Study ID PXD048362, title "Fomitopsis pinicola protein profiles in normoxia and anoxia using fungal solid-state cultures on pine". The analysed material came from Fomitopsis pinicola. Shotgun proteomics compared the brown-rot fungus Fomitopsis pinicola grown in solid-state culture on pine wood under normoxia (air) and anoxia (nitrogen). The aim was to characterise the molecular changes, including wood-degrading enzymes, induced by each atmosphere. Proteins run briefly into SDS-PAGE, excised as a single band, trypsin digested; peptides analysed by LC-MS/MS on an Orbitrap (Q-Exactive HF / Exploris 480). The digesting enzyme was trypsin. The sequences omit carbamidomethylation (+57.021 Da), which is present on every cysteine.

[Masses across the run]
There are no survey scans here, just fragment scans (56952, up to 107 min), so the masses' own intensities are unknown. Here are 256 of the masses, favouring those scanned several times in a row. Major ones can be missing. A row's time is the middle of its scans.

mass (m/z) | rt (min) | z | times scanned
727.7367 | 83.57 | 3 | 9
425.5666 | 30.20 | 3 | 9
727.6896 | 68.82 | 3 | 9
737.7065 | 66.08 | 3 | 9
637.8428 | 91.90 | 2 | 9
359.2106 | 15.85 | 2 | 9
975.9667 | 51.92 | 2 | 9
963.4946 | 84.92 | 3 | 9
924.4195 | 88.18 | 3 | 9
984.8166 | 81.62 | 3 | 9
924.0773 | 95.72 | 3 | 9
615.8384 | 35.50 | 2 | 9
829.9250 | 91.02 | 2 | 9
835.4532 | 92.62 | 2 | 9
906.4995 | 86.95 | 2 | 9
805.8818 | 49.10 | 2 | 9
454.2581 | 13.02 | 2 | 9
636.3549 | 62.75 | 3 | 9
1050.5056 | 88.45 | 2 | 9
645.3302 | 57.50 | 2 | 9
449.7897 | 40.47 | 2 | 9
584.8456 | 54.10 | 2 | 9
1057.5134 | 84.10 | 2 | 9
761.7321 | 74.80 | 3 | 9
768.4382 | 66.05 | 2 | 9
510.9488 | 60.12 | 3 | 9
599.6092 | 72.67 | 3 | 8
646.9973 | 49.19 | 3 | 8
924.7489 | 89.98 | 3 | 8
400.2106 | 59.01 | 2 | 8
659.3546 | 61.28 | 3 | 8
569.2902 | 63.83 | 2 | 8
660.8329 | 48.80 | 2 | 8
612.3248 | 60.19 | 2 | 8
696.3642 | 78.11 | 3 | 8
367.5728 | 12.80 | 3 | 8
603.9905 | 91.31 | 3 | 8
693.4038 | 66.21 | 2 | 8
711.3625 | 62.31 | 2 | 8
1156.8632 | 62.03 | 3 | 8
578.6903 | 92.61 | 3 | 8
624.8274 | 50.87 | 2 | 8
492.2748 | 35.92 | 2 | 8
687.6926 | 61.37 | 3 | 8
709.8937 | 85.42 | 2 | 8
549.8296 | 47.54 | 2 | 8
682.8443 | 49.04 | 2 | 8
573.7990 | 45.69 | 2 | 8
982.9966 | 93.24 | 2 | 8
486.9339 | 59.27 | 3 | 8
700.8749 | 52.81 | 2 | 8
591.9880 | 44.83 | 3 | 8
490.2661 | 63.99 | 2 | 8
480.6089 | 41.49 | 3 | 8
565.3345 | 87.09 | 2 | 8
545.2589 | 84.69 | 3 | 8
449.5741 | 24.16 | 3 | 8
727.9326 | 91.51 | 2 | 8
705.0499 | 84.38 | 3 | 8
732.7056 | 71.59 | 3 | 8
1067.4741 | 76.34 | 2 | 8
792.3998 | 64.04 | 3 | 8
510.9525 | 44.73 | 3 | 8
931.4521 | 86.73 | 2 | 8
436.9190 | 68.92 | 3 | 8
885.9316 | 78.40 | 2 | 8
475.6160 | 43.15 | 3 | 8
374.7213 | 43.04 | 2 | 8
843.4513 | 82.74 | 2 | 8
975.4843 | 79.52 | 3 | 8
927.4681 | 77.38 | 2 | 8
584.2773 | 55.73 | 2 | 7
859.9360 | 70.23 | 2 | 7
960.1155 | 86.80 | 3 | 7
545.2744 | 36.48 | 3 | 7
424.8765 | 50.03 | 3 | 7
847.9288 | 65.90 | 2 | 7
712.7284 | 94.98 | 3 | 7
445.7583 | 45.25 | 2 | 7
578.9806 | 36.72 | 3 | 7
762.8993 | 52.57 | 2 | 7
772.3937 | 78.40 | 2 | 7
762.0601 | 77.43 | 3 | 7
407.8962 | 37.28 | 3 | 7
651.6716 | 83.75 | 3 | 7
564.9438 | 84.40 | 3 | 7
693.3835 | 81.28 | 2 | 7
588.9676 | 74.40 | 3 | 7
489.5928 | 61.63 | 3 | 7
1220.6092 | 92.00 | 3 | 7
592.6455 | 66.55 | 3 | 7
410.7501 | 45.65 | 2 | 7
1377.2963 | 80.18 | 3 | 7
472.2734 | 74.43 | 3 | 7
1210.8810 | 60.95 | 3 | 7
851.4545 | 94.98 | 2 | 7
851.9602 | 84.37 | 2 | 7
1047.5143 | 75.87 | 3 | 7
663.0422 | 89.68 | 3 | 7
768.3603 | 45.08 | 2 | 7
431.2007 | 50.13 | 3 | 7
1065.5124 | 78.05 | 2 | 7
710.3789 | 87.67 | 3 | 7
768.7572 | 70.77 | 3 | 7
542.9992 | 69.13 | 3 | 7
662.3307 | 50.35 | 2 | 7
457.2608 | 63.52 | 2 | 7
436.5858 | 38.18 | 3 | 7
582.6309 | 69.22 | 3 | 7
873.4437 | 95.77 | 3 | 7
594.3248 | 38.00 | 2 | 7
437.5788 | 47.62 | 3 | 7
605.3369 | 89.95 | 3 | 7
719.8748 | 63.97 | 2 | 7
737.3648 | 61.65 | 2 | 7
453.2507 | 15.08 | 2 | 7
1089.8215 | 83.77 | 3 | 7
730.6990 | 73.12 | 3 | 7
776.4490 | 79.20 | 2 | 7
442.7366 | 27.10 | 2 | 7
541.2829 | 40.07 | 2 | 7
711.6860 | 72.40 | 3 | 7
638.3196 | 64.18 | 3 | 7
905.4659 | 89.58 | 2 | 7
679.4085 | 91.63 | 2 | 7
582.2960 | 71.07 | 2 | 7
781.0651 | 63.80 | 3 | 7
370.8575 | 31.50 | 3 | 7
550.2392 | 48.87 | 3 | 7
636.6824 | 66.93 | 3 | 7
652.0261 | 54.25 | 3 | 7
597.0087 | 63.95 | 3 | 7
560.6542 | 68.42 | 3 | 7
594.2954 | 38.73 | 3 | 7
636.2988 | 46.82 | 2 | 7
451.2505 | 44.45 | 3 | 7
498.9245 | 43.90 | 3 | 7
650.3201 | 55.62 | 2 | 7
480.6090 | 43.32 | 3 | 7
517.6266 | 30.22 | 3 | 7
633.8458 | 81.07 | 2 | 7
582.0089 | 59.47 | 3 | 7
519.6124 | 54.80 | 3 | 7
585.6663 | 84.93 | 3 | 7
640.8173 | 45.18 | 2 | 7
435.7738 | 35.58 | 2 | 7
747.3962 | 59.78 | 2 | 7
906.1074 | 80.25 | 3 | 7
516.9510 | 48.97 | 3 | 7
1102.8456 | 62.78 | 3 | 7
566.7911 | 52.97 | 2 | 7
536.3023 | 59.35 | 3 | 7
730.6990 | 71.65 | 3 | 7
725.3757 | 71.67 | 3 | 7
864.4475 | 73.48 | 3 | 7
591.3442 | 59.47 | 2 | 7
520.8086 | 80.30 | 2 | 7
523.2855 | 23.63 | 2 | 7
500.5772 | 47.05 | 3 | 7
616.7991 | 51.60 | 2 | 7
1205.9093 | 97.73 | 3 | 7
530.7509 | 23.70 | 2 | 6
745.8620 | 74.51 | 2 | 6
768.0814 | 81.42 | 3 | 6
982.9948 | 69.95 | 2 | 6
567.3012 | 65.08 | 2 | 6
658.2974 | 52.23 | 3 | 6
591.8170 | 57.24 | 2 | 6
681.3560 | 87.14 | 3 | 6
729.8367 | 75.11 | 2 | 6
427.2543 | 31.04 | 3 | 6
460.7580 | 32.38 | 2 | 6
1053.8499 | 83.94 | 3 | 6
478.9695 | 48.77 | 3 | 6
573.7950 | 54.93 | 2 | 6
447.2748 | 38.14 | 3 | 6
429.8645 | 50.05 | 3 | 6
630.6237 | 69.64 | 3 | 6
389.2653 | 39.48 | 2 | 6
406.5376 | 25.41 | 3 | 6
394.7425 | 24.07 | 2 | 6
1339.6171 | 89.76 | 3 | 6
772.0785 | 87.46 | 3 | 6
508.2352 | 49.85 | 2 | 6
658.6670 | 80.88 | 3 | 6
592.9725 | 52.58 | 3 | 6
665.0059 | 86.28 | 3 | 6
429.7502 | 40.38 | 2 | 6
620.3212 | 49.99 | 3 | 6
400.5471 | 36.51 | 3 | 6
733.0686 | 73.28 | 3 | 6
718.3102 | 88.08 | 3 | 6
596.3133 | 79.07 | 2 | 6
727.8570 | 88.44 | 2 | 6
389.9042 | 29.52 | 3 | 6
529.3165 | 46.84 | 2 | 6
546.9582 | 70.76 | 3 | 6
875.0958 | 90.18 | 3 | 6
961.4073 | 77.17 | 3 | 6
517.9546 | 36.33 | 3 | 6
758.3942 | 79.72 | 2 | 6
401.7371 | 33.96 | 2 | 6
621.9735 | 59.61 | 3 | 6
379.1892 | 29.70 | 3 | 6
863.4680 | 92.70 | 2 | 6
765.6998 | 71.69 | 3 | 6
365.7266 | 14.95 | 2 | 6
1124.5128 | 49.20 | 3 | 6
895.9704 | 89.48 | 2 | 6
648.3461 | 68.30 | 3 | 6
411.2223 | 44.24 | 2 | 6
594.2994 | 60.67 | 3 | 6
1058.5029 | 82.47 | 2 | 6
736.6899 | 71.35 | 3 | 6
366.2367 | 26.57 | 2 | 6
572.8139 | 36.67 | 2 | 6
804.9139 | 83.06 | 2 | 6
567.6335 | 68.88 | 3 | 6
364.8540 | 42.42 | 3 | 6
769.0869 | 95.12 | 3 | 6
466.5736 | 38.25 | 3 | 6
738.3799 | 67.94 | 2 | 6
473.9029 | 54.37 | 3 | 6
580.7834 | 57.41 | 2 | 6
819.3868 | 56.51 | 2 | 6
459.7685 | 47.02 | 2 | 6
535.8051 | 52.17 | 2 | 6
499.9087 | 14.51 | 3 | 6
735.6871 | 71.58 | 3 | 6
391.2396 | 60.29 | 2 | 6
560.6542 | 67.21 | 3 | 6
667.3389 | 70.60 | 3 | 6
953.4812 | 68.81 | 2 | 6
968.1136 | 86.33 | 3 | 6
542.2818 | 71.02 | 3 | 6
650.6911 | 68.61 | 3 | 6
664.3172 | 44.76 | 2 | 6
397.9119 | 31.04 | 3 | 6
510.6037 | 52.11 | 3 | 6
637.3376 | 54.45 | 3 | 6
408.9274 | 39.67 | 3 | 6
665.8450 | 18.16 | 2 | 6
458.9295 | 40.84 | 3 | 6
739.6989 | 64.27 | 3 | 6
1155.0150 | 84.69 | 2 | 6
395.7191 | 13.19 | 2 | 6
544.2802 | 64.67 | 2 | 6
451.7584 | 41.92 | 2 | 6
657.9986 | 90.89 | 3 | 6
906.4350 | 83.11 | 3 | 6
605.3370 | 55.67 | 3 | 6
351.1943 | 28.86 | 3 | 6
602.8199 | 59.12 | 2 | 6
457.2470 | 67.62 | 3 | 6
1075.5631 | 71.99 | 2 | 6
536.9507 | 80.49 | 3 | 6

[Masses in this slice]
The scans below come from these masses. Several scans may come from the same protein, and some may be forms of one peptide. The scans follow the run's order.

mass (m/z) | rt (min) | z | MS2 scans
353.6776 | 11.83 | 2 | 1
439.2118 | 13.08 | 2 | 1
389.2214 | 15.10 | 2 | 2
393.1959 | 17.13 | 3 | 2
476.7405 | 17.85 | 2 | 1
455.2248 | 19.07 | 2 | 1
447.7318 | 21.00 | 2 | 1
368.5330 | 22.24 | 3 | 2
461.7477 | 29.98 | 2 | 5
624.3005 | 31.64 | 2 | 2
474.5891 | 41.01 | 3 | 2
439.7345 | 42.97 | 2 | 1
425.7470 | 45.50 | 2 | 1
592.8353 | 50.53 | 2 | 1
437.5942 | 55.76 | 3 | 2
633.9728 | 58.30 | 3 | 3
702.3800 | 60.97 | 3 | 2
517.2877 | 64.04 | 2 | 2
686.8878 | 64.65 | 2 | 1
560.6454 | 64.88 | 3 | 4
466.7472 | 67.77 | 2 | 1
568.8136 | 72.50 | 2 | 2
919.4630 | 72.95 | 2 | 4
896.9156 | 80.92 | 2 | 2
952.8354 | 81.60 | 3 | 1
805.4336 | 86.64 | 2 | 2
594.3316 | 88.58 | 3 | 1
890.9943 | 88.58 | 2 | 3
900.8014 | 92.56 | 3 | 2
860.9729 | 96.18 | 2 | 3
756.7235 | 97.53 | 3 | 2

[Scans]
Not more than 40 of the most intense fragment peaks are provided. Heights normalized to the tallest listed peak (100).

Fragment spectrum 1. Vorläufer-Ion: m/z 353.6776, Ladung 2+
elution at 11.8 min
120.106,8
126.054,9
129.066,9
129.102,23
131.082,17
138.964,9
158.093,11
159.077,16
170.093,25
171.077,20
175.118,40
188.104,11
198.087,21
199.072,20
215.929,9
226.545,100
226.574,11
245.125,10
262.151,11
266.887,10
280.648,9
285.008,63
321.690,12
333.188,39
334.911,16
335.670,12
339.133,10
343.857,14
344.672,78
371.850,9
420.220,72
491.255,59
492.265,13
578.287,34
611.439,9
Annotation:
| m/z | ion |
|---|---|
| 175.118 | y_1 |
| 262.151 | y_2 |
| 333.188 | y_3 |
| 420.220 | y_4 |
| 491.255 | y_5 |
| 578.287 | y_6 |
| 158.093 | y_1-NH3 |
| 245.125 | y_2-NH3 |
| 198.087 | b_2-H2O |
| 199.072 | b_2-NH3 |
| 188.104 | a_2 |
| 344.672 | prec-H2O^2 |
| 131.082 | internal-SA-CO |
| 159.077 | internal-SA |
Candidates:
  QSASASR, probability 99%

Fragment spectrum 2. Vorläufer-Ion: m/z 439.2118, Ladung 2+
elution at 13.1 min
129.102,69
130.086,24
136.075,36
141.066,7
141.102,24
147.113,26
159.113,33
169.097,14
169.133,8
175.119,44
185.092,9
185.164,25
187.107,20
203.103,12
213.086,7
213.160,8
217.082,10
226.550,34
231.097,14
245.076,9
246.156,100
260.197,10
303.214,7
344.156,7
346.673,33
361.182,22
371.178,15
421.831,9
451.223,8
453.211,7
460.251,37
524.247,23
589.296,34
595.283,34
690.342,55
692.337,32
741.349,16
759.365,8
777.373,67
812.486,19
Annotation:
| m/z | ion |
|---|---|
| 175.119 | y_1 |
| 453.211 | y_3 |
| 524.247 | y_4 |
| 595.283 | y_5 |
| 692.337 | y_6 |
| 346.673 | y_6^2 |
| 136.075 | imm Y |
Candidates:
  GGAPAAYDR, probability 90%
Probably mixed in: VSTEVDAR [z=2] - b_2 187.107, y_2 246.156, y_3 361.182, y_4 460.251, y_5 589.296, y_6 690.342, y_7 777.373

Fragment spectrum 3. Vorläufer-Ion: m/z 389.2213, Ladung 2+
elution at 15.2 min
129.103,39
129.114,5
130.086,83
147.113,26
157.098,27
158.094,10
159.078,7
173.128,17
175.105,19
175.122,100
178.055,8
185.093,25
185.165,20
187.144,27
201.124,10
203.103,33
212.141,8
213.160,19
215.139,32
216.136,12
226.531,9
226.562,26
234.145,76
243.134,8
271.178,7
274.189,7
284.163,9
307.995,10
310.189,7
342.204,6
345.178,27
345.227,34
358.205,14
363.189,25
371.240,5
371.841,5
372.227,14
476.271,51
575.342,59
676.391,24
Annotation:
| m/z | ion |
|---|---|
| 147.113 | y_1 |
| 234.145 | y_2 |
| 363.189 | y_3 |
| 476.271 | y_4 |
| 575.342 | y_5 |
| 676.391 | y_6 |
| 203.103 | b_2 |
| 129.103 | y_1-H2O |
| 130.086 | y_1-NH3 |
| 216.136 | y_2-H2O |
| 345.178 | y_3-H2O |
| 185.093 | b_2-H2O |
| 284.163 | b_3-H2O |
| 173.128 | internal-TV-CO |
| 185.165 | internal-VL-CO |
| 201.124 | internal-TV |
| 213.160 | internal-VL |
| 215.139 | internal-LE-CO |
| 243.134 | internal-LE |
| 342.204 | internal-VLE |
Candidates:
  TTVLESK, probability 99%

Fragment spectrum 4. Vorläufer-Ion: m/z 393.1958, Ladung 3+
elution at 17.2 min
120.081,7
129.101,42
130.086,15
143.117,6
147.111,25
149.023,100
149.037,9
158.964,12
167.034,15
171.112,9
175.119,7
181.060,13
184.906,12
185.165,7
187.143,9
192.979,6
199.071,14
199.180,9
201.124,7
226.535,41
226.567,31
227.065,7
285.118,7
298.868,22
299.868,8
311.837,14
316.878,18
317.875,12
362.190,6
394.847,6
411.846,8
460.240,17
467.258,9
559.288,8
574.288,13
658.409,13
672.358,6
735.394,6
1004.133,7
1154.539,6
Annotation: none made
Candidates: unidentified

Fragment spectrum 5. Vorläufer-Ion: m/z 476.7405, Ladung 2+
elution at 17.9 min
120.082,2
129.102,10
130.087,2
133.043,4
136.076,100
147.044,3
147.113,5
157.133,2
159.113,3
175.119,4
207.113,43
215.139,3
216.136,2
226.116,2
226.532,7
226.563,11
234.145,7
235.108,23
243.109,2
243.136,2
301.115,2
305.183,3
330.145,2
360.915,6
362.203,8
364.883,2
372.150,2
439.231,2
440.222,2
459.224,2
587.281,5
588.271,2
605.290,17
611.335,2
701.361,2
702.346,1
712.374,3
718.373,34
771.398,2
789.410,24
Annotation:
| m/z | ion |
|---|---|
| 147.113 | y_1 |
| 234.145 | y_2 |
| 305.183 | y_3 |
| 362.203 | y_4 |
| 605.290 | y_6 |
| 718.373 | y_7 |
| 789.410 | y_8 |
| 235.108 | b_2 |
| 129.102 | y_1-H2O |
| 130.087 | y_1-NH3 |
| 216.136 | y_2-H2O |
| 587.281 | y_6-H2O |
| 771.398 | y_8-H2O |
| 459.224 | b_4-H2O |
| 207.113 | a_2 |
| 215.139 | internal-LE-CO |
| 243.109 | internal-NGA |
| 243.136 | internal-LE |
| 301.115 | internal-ENG |
| 372.150 | internal-ENGA |
| 136.076 | imm Y |
Candidates:
  YALENGASK, probability 99%

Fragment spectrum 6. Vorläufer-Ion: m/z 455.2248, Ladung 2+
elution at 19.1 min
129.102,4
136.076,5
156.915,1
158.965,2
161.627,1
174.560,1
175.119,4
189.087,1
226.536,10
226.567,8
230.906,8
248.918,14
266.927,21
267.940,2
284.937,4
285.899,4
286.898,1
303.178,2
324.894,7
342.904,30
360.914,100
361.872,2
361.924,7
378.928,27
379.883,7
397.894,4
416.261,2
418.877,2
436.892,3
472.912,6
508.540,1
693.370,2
Annotation:
| m/z | ion |
|---|---|
| 175.119 | y_1 |
| 303.178 | y_3 |
| 416.261 | y_4 |
| 693.370 | y_6 |
| 189.087 | a_2 |
| 136.076 | imm Y |
Candidates:
  TDNYIAGR, probability 90%

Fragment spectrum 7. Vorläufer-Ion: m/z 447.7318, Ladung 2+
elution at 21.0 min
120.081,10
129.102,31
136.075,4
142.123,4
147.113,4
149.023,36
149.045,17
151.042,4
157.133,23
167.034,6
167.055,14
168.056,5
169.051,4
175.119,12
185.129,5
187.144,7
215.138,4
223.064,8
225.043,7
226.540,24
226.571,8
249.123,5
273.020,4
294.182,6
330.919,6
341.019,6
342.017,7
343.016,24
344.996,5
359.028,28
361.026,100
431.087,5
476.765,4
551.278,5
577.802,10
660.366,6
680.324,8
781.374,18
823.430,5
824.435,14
Annotation:
| m/z | ion |
|---|---|
| 147.113 | y_1 |
| 294.182 | y_2 |
| 551.278 | y_4 |
| 680.324 | y_5 |
| 781.374 | y_6 |
| 215.138 | b_2 |
| 129.102 | y_1-H2O |
| 187.144 | a_2 |
| 120.081 | imm F |
Candidates:
  ITEEQFK, probability 90%

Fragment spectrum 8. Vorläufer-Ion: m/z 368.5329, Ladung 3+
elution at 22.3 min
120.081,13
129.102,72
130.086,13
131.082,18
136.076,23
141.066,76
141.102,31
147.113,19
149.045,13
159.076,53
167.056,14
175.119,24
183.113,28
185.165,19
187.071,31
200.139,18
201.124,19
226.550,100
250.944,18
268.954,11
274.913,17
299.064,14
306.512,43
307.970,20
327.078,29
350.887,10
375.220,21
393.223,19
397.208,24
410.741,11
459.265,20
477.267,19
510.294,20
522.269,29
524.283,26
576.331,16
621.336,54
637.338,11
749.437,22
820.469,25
Annotation:
| m/z | ion |
|---|---|
| 175.119 | y_1 |
| 393.223 | y_3 |
| 522.269 | y_4 |
| 621.336 | y_5 |
| 749.437 | y_6 |
| 375.220 | y_6^2 |
| 820.469 | y_7 |
| 410.741 | y_7^2 |
| 459.265 | y_8^2 |
| 306.512 | y_8^3 |
| 187.071 | b_2 |
| 159.076 | a_2 |
| 120.081 | imm F |
Candidates:
  ADPAKVEAFR, probability 99%

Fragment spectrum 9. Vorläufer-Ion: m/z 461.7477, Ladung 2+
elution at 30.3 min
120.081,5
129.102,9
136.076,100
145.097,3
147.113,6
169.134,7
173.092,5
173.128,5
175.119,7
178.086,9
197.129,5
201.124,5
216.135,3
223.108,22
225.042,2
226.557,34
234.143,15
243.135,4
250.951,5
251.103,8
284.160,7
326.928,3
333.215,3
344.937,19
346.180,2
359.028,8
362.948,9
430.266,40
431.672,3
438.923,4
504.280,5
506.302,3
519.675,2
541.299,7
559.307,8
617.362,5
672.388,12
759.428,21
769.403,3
Annotation:
| m/z | ion |
|---|---|
| 147.113 | y_1 |
| 234.143 | y_2 |
| 333.215 | y_3 |
| 430.266 | y_4 |
| 559.307 | y_5 |
| 672.388 | y_6 |
| 759.428 | y_7 |
| 251.103 | b_2 |
| 129.102 | y_1-H2O |
| 216.135 | y_2-H2O |
| 541.299 | y_5-H2O |
| 346.180 | b_3-H2O |
| 223.108 | a_2 |
| 169.134 | internal-PV-CO |
| 173.128 | internal-SL-CO |
| 197.129 | internal-PV |
| 201.124 | internal-SL |
| 243.135 | internal-LE |
| 284.160 | internal-PVS |
| 136.076 | imm Y |
Candidates:
  YSLEPVSK, probability 99%

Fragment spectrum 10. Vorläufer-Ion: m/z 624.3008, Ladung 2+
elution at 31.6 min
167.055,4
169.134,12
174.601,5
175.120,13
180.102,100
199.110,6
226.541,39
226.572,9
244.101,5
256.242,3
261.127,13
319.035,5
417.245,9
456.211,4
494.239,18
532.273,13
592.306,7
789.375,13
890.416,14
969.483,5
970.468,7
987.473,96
Annotation:
| m/z | ion |
|---|---|
| 175.120 | y_1 |
| 417.245 | y_3 |
| 532.273 | y_4 |
| 789.375 | y_7 |
| 890.416 | y_8 |
| 987.473 | y_9 |
| 494.239 | y_9^2 |
| 261.127 | b_2 |
| 199.110 | internal-PT |
| 456.211 | internal-PTAAD |
Candidates:
  LM[Oxidation]PTAADDLER, probability 99%

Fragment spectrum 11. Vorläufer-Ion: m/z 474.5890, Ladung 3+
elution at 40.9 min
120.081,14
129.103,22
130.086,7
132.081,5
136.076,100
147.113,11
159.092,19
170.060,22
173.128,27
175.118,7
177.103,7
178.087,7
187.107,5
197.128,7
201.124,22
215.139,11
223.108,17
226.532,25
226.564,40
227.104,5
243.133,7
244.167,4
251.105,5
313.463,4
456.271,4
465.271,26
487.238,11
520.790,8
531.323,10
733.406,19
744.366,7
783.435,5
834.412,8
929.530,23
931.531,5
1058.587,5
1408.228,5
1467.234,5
Relative to scan 9, this peptide measures about 499.26 Da heavier. The peaks in common include that scan's b_2 and y_1. Shifted by that mass: that scan's y_2 to 733.406 (y_6 here), y_4 to 929.530 (y_8 here), y_5 to 1058.587 (y_9 here).
Annotation:
| m/z | ion |
|---|---|
| 147.113 | y_1 |
| 733.406 | y_6 |
| 929.530 | y_8 |
| 465.271 | y_8^2 |
| 1058.587 | y_9 |
| 251.105 | b_2 |
| 129.103 | y_1-H2O |
| 130.086 | y_1-NH3 |
| 456.271 | y_8-H2O^2 |
| 520.790 | y_9-H2O^2 |
| 223.108 | a_2 |
| 173.128 | internal-SL-CO |
| 187.107 | internal-VS |
| 197.128 | internal-PV |
| 201.124 | internal-SL |
| 215.139 | internal-LE-CO |
| 227.104 | internal-EP |
| 243.133 | internal-LE |
| 136.076 | imm Y |
Candidates:
  YSLEPVSKELEK, probability 90%

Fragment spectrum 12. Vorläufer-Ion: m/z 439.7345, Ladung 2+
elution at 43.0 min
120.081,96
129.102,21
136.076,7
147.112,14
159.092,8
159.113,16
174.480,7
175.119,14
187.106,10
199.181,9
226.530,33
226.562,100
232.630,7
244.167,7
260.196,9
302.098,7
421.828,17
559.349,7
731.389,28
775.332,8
Annotation:
| m/z | ion |
|---|---|
| 147.112 | y_1 |
| 260.196 | y_2 |
| 559.349 | y_5 |
| 731.389 | y_7 |
| 129.102 | y_1-H2O |
| 302.098 | internal-DGE |
| 120.081 | imm F |
Candidates:
  FGDGELLK, probability 98%

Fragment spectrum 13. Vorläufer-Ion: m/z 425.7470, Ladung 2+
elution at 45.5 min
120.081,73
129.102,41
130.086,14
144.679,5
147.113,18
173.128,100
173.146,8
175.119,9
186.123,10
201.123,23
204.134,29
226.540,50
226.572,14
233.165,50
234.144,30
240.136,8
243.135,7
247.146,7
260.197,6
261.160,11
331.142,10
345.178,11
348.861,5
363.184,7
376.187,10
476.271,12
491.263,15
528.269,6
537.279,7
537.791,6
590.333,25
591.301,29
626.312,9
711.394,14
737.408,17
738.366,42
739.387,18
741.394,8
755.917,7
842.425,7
Annotation:
| m/z | ion |
|---|---|
| 147.113 | y_1 |
| 260.197 | y_2 |
| 491.263 | y_4 |
| 590.333 | y_5 |
| 737.408 | y_6 |
| 261.160 | b_2 |
| 591.301 | b_5 |
| 129.102 | y_1-H2O |
| 130.086 | y_1-NH3 |
| 233.165 | a_2 |
| 331.142 | internal-VAC |
| 120.081 | imm F |
Candidates:
  LFVACIK, probability 98%

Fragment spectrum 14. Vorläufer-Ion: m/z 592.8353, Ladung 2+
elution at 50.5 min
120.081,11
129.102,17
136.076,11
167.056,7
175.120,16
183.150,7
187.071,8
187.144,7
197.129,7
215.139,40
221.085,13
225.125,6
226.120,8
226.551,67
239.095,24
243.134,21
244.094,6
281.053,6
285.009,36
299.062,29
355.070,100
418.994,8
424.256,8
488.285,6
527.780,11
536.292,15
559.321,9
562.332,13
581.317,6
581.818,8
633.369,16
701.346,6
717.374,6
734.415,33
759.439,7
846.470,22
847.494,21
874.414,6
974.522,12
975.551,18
Annotation:
| m/z | ion |
|---|---|
| 175.120 | y_1 |
| 488.285 | y_4 |
| 559.321 | y_5 |
| 759.439 | y_7 |
| 846.470 | y_8 |
| 974.522 | y_9 |
| 536.292 | y_10^2 |
| 527.780 | y_10-NH3^2 |
| 183.150 | a_2 |
Candidates:
  LPQSSLAELAR, probability 99%

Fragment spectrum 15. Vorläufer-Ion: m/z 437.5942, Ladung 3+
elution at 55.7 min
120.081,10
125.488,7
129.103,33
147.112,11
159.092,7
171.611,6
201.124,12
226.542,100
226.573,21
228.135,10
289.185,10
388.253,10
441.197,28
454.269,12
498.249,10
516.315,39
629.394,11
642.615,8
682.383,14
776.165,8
Annotation:
| m/z | ion |
|---|---|
| 147.112 | y_1 |
| 289.185 | y_3 |
| 388.253 | y_4 |
| 516.315 | y_6 |
| 629.394 | y_7 |
| 454.269 | b_4 |
| 682.383 | b_6 |
| 129.103 | y_1-H2O |
| 201.124 | y_2-NH3 |
| 228.135 | internal-GAV |
| 441.197 | internal-PDID |
Candidates:
  KLPDIDLGAVAAK, probability 99%

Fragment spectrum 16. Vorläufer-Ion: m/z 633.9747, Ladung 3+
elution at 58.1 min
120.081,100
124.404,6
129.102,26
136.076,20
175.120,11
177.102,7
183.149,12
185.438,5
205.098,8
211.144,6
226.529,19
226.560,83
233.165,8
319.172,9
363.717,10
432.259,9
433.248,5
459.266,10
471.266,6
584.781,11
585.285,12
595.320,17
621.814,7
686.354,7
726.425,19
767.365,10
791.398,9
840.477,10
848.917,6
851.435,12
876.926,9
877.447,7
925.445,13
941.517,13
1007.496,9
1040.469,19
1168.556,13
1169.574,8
Annotation:
| m/z | ion |
|---|---|
| 175.120 | y_1 |
| 319.172 | y_3 |
| 432.259 | y_4 |
| 595.320 | y_5 |
| 767.365 | y_7 |
| 925.445 | y_9 |
| 1040.469 | y_10 |
| 1168.556 | y_11 |
| 584.781 | y_11^2 |
| 876.926 | y_17^2 |
| 205.098 | b_2 |
| 177.102 | a_2 |
| 120.081 | imm F |
| 136.076 | imm Y |
| 585.285 | y_11^2+i |
Candidates:
  FGDGELLKDGTGDYISGR, probability 99%

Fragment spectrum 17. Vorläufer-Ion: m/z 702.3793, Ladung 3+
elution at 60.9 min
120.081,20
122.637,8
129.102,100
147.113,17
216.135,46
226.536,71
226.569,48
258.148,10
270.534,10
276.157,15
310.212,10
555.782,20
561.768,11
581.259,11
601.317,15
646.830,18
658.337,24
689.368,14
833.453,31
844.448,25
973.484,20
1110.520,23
Annotation:
| m/z | ion |
|---|---|
| 147.113 | y_1 |
| 276.157 | y_2 |
| 601.317 | y_5 |
| 658.337 | y_6 |
| 844.448 | y_8 |
| 973.484 | y_9 |
| 555.782 | y_10^2 |
| 833.453 | y_15^2 |
| 129.102 | y_1-H2O |
| 258.148 | y_2-H2O |
| 310.212 | internal-PVI |
| 120.081 | imm F |
Candidates:
  [Gln->pyro-Glu]-QISKPVIFVHESVGPEVEK, probability 90%

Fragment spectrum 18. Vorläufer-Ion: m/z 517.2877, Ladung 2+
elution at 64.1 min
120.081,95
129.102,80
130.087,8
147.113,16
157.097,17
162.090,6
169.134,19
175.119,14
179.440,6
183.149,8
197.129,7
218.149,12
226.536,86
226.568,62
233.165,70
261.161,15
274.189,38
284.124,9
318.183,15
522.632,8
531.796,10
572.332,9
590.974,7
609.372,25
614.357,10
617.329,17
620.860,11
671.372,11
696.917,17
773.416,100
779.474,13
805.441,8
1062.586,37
Annotation: none made
Candidates: none found

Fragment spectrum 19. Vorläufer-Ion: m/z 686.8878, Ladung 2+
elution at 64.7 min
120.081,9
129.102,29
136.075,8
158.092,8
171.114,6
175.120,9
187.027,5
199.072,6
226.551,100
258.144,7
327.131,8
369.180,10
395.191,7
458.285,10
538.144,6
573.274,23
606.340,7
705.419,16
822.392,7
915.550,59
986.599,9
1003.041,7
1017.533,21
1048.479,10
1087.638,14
Annotation:
| m/z | ion |
|---|---|
| 606.340 | y_6 |
| 705.419 | y_7 |
| 915.550 | y_9 |
| 458.285 | y_9^2 |
| 986.599 | y_10 |
| 1087.638 | y_11 |
| 129.102 | y_1-H2O |
| 369.180 | b_4-H2O |
| 258.144 | a_3 |
Candidates:
  DGITAPIVGTTSLK, probability 90%

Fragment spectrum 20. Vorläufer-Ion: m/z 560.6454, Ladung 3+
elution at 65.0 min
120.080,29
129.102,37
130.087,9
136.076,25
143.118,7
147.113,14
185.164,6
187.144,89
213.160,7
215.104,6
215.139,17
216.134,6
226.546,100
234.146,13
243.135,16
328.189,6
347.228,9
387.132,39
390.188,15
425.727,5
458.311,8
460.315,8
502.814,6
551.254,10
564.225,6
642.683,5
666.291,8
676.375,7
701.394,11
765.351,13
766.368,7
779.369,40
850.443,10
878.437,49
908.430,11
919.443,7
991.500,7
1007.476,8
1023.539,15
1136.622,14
Annotation:
| m/z | ion |
|---|---|
| 147.113 | y_1 |
| 234.146 | y_2 |
| 347.228 | y_3 |
| 460.315 | y_4 |
| 1023.539 | y_9 |
| 1136.622 | y_10 |
| 676.375 | y_12^2 |
| 215.139 | b_2 |
| 129.102 | y_1-H2O |
| 130.087 | y_1-NH3 |
| 216.134 | y_2-H2O |
| 187.144 | a_2 |
| 328.189 | internal-DVL |
| 136.076 | imm Y |
Candidates:
  TLNSKLDAYDVLLSK, probability 99%

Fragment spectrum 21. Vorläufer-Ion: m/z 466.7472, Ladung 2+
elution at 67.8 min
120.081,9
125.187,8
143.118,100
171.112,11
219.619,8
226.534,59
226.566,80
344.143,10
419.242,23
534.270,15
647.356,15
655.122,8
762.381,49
Annotation:
| m/z | ion |
|---|---|
| 419.242 | y_3 |
| 534.270 | y_4 |
| 647.356 | y_5 |
| 762.381 | y_6 |
| 171.112 | b_2 |
| 143.118 | a_2 |
| 344.143 | internal-DLD |
Candidates:
  GIDLDMLR, probability 95%

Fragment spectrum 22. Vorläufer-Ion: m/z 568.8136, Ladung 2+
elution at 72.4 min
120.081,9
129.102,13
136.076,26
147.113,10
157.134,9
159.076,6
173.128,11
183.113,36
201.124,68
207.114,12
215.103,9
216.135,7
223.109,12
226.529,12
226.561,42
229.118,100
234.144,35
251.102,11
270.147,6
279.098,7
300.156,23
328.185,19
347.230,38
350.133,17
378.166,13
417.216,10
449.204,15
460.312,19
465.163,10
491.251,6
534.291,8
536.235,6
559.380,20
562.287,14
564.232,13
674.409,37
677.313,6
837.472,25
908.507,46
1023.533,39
Relative to scan 20, the neutral mass is about 543.30 Da lighter. Recurring here: that scan's y_1, y_2, y_3, y_4 and y_9.
Annotation:
| m/z | ion |
|---|---|
| 147.113 | y_1 |
| 234.144 | y_2 |
| 347.230 | y_3 |
| 460.312 | y_4 |
| 559.380 | y_5 |
| 674.409 | y_6 |
| 837.472 | y_7 |
| 908.507 | y_8 |
| 1023.533 | y_9 |
| 229.118 | b_2 |
| 300.156 | b_3 |
| 677.313 | b_6 |
| 129.102 | y_1-H2O |
| 216.135 | y_2-H2O |
| 201.124 | a_2 |
| 215.103 | internal-DV |
| 251.102 | internal-YD-CO |
| 279.098 | internal-YD |
| 328.185 | internal-DVL |
| 350.133 | internal-DAY |
| 378.166 | internal-YDV |
| 449.204 | internal-AYDV |
| 465.163 | internal-DAYD |
| 491.251 | internal-YDVL |
| 136.076 | imm Y |
Candidates:
  LDAYDVLLSK, probability 99%

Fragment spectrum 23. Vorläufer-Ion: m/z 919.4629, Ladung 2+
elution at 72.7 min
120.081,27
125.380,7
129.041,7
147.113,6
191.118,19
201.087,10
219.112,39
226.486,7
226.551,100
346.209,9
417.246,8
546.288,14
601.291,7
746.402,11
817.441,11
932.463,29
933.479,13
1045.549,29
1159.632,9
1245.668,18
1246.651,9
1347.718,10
Annotation:
| m/z | ion |
|---|---|
| 147.113 | y_1 |
| 346.209 | y_3 |
| 417.246 | y_4 |
| 546.288 | y_5 |
| 746.402 | y_7 |
| 817.441 | y_8 |
| 932.463 | y_9 |
| 1045.549 | y_10 |
| 1245.668 | y_12 |
| 219.112 | b_2 |
| 191.118 | a_2 |
| 201.087 | internal-AE |
| 120.081 | imm F |
Candidates:
  FAEGSTSLLDATVEAAQK, probability 99%

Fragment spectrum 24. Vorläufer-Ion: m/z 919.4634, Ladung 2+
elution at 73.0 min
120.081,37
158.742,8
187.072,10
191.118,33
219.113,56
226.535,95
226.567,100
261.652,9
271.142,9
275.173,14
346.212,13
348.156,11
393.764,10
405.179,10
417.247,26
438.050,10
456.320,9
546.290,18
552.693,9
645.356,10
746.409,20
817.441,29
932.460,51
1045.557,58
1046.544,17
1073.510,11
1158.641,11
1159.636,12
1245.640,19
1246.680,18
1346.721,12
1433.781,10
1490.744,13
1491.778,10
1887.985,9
The same precursor as scan 23 and at about the same time. Shared peaks include that scan's b_2, y_3, y_4, y_5, y_7, y_8, y_9 and y_10.
Annotation:
| m/z | ion |
|---|---|
| 275.173 | y_2 |
| 346.212 | y_3 |
| 417.247 | y_4 |
| 546.290 | y_5 |
| 645.356 | y_6 |
| 746.409 | y_7 |
| 817.441 | y_8 |
| 932.460 | y_9 |
| 1045.557 | y_10 |
| 1158.641 | y_11 |
| 1346.721 | y_13 |
| 219.113 | b_2 |
| 348.156 | b_3 |
| 405.179 | b_4 |
| 191.118 | a_2 |
| 187.072 | internal-EG |
| 271.142 | internal-AAQ |
| 120.081 | imm F |
| 1159.636 | y_11+i |
Candidates:
  FAEGSTSLLDATVEAAQK, probability 99%

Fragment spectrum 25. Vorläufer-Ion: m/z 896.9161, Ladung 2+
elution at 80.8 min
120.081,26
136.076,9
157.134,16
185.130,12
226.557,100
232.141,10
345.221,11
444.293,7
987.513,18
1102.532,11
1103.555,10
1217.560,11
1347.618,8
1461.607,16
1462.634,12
Annotation:
| m/z | ion |
|---|---|
| 232.141 | y_2 |
| 345.221 | y_3 |
| 444.293 | y_4 |
| 987.513 | y_9 |
| 1102.532 | y_10 |
| 1217.560 | y_11 |
| 1461.607 | y_13 |
| 185.130 | b_2 |
| 157.134 | a_2 |
| 120.081 | imm F |
Candidates:
  ALFDEDDGEDEIVLGR, probability 99%

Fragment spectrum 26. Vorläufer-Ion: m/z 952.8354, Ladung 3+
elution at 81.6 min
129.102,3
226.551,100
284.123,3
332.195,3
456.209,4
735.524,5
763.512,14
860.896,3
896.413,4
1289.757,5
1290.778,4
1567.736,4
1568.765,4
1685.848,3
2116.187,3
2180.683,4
Annotation:
| m/z | ion |
|---|---|
| 332.195 | y_3 |
| 896.413 | y_8 |
| 1567.736 | y_14 |
| 763.512 | b_7 |
| 1289.757 | b_12 |
| 129.102 | y_1-H2O |
| 735.524 | a_7 |
Candidates:
  RVPLIAIPTEQAPADFIQNSEAYANK, probability 60%
  none of these, probability 40%

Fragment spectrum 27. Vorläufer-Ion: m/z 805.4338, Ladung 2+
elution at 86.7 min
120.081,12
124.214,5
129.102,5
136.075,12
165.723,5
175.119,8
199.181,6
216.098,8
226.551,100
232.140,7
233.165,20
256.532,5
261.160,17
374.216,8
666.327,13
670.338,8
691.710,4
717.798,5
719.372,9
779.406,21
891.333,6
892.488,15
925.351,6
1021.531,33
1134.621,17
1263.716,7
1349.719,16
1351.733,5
Annotation:
| m/z | ion |
|---|---|
| 175.119 | y_1 |
| 374.216 | y_4 |
| 666.327 | y_6 |
| 779.406 | y_7 |
| 892.488 | y_8 |
| 1021.531 | y_9 |
| 1134.621 | y_10 |
| 1349.719 | y_12 |
| 261.160 | b_2 |
| 233.165 | a_2 |
| 216.098 | internal-SQ |
| 120.081 | imm F |
| 136.075 | imm Y |
Candidates:
  LFSQIEILYEAGAR, probability 99%

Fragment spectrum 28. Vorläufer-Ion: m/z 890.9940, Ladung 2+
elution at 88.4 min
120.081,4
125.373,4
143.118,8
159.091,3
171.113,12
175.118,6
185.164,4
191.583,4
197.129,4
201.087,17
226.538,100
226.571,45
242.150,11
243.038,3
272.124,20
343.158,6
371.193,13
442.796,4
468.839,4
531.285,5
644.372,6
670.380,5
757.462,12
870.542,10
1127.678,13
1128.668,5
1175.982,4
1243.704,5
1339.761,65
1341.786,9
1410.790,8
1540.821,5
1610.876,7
Annotation:
| m/z | ion |
|---|---|
| 175.118 | y_1 |
| 531.285 | y_4 |
| 644.372 | y_5 |
| 757.462 | y_6 |
| 870.542 | y_7 |
| 1127.678 | y_10 |
| 1339.761 | y_12 |
| 670.380 | y_12^2 |
| 1410.790 | y_13 |
| 1610.876 | y_15 |
| 171.113 | b_2 |
| 242.150 | b_3 |
| 371.193 | b_4 |
| 143.118 | a_2 |
| 201.087 | internal-AE |
| 272.124 | internal-AEA |
Candidates:
  AVAEAPDGSLILLENLR, probability 99%

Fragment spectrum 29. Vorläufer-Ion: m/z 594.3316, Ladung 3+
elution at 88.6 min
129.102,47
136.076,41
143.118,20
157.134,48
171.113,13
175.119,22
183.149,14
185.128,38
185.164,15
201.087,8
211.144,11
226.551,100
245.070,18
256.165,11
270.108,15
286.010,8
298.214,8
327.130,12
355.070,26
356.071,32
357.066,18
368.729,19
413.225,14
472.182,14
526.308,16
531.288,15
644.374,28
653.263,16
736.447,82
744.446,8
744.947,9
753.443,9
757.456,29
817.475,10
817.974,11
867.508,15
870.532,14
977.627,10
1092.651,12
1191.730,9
The same neutral mass as scan 28, at another charge and at about the same time. Recurring here: that scan's b_2, y_1, y_4, y_5, y_6 and y_7.
Annotation:
| m/z | ion |
|---|---|
| 175.119 | y_1 |
| 531.288 | y_4 |
| 644.374 | y_5 |
| 757.456 | y_6 |
| 870.532 | y_7 |
| 171.113 | b_2 |
| 143.118 | a_2 |
Candidates:
  AVAEAPDGSLILLENLR, probability 90%

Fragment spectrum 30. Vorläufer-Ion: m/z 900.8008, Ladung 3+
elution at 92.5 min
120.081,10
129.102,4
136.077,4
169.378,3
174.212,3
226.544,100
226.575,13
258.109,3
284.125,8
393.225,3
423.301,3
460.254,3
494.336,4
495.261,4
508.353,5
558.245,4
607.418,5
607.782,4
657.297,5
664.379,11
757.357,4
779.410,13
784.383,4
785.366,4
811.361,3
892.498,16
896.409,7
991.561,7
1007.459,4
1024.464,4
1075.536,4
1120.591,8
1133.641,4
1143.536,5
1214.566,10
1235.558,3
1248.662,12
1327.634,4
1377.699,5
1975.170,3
Annotation:
| m/z | ion |
|---|---|
| 495.261 | y_4 |
| 896.409 | y_8 |
| 1024.464 | y_9 |
| 784.383 | y_14^2 |
| 423.301 | b_4 |
| 494.336 | b_5 |
| 607.418 | b_6 |
| 1133.641 | b_11 |
| 129.102 | y_1-H2O |
| 1007.459 | y_9-NH3 |
| 120.081 | imm F |
| 136.077 | imm Y |
Candidates:
  VPLIAIPTEQAPADFIQNSEAYANK, probability 90%

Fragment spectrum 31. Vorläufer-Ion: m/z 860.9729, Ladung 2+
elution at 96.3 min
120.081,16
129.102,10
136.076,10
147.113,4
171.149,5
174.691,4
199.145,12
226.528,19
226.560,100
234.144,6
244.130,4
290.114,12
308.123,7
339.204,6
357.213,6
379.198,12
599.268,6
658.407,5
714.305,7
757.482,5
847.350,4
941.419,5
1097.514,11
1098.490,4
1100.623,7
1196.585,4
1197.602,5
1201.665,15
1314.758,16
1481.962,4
Annotation: none made
Candidates: unknown

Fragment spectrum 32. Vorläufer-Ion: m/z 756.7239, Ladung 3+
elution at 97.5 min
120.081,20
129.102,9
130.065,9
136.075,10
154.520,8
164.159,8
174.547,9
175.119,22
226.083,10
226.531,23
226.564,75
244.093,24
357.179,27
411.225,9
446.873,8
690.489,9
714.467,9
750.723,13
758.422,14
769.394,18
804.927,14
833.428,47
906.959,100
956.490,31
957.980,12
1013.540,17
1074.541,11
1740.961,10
Annotation:
| m/z | ion |
|---|---|
| 175.119 | y_1 |
| 769.394 | y_12^2 |
| 804.927 | y_13^2 |
| 833.428 | y_14^2 |
| 906.959 | y_15^2 |
| 956.490 | y_16^2 |
| 244.093 | b_2 |
| 357.179 | b_3 |
| 1074.541 | y_8-NH3 |
| 226.083 | b_2-H2O |
| 750.723 | prec-H2O^3 |
| 120.081 | imm F |
| 136.075 | imm Y |
Candidates:
  QDLVFGAFEAVSYWRPNIR, probability 90%

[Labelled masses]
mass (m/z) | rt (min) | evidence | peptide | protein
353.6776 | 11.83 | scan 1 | QSASASR | ATP-dependent 6-phosphofructokinase (S8DTB5)
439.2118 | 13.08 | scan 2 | GGAPAAYDR | ATP-dependent 6-phosphofructokinase (S8DTB5)
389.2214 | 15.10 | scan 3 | TTVLESK | Phosphoglycerate kinase (S8EB38)
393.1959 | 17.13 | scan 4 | unknown | -
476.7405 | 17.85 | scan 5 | YALENGASK | Phosphoglycerate kinase (S8EB38)
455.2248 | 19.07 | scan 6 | TDNYIAGR | AMP deaminase (S8DVA5)
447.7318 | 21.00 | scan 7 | ITEEQFK | ATP-dependent 6-phosphofructokinase (S8DTB5)
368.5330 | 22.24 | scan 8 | ADPAKVEAFR | Phosphoglycerate kinase (S8EB38)
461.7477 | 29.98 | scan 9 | YSLEPVSK | Phosphoglycerate kinase (S8EB38)
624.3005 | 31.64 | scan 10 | LM[Oxidation]PTAADDLER | glutathione transferase (S8F5Q1)
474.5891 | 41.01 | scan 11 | YSLEPVSKELEK | Phosphoglycerate kinase (S8EB38)
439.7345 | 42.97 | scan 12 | FGDGELLK | ATP-dependent 6-phosphofructokinase (S8DTB5)
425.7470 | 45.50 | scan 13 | LFVACIK | DIS3-like exonuclease 2 (S8G070)
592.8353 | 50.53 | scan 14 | LPQSSLAELAR | AMP deaminase (S8DVA5)
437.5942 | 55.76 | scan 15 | KLPDIDLGAVAAK | ATP-dependent 6-phosphofructokinase (S8DTB5)
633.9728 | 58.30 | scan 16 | FGDGELLKDGTGDYISGR | ATP-dependent 6-phosphofructokinase (S8DTB5)
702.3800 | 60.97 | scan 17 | [Gln->pyro-Glu]-QISKPVIFVHESVGPEVEK | Phosphoglycerate kinase (S8EB38)
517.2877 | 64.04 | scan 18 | unknown | -
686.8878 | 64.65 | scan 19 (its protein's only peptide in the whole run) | DGITAPIVGTTSLK | NADP-dependent oxidoreductase domain-containing protein (S8EXJ8) (rests on one peptide)
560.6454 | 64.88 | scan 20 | TLNSKLDAYDVLLSK | glutathione transferase (S8F5Q1)
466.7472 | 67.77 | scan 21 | GIDLDMLR | ATP-dependent 6-phosphofructokinase (S8DTB5)
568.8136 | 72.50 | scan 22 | LDAYDVLLSK | glutathione transferase (S8F5Q1)
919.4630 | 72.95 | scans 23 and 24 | FAEGSTSLLDATVEAAQK | Phosphoglycerate kinase (S8EB38)
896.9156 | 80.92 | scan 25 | ALFDEDDGEDEIVLGR | DIS3-like exonuclease 2 (S8G070)
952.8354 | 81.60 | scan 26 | RVPLIAIPTEQAPADFIQNSEAYANK (uncertain) | DIS3-like exonuclease 2 (S8G070), if the peptide is right
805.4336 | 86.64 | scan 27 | LFSQIEILYEAGAR | Carbohydrate esterase family 16 protein (S8DU77)
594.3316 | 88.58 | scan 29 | AVAEAPDGSLILLENLR | Phosphoglycerate kinase (S8EB38)
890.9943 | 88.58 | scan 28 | AVAEAPDGSLILLENLR | Phosphoglycerate kinase (S8EB38)
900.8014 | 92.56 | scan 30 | VPLIAIPTEQAPADFIQNSEAYANK | DIS3-like exonuclease 2 (S8G070)
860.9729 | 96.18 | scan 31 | unknown | -
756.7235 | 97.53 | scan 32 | QDLVFGAFEAVSYWRPNIR | FAD-binding domain-containing protein (S8FBC7)

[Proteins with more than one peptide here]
- Scans 1, 2, 7, 12, 15, 16 and 21: 7 peptides of ATP-dependent 6-phosphofructokinase (FOMPIDRAFT_1026181, S8DTB5, Fomitopsis schrenkii). These scans cover residues 81-98, 185-191, 343-351, 515-527, 601-607 and 642-649 of its 814 residues.
- Scans 3, 5, 8, 9, 11, 17, 23, 24, 28 and 29: 8 peptides of Phosphoglycerate kinase (FOMPIDRAFT_1029596, S8EB38, Fomitopsis schrenkii). These scans cover residues 49-57, 75-122, 141-150, 325-331 and 347-364 of its 416 residues.
- Scans 6 and 14: 2 peptides of AMP deaminase (FOMPIDRAFT_1130263, S8DVA5, Fomitopsis schrenkii). These scans cover residues 439-446 and 718-728 of its 796 residues.
- Scans 10, 20 and 22: 3 peptides of glutathione transferase (FOMPIDRAFT_58726, S8F5Q1, Fomitopsis schrenkii). These scans cover residues 86-96 and 143-157 of its 216 residues.
- Scans 13, 25 and 30: 3 peptides of DIS3-like exonuclease 2 (FOMPIDRAFT_49092, S8G070, Fomitopsis schrenkii). These scans cover residues 468-499 and 1047-1062 of its 1138 residues. Scan 26 may belong here too.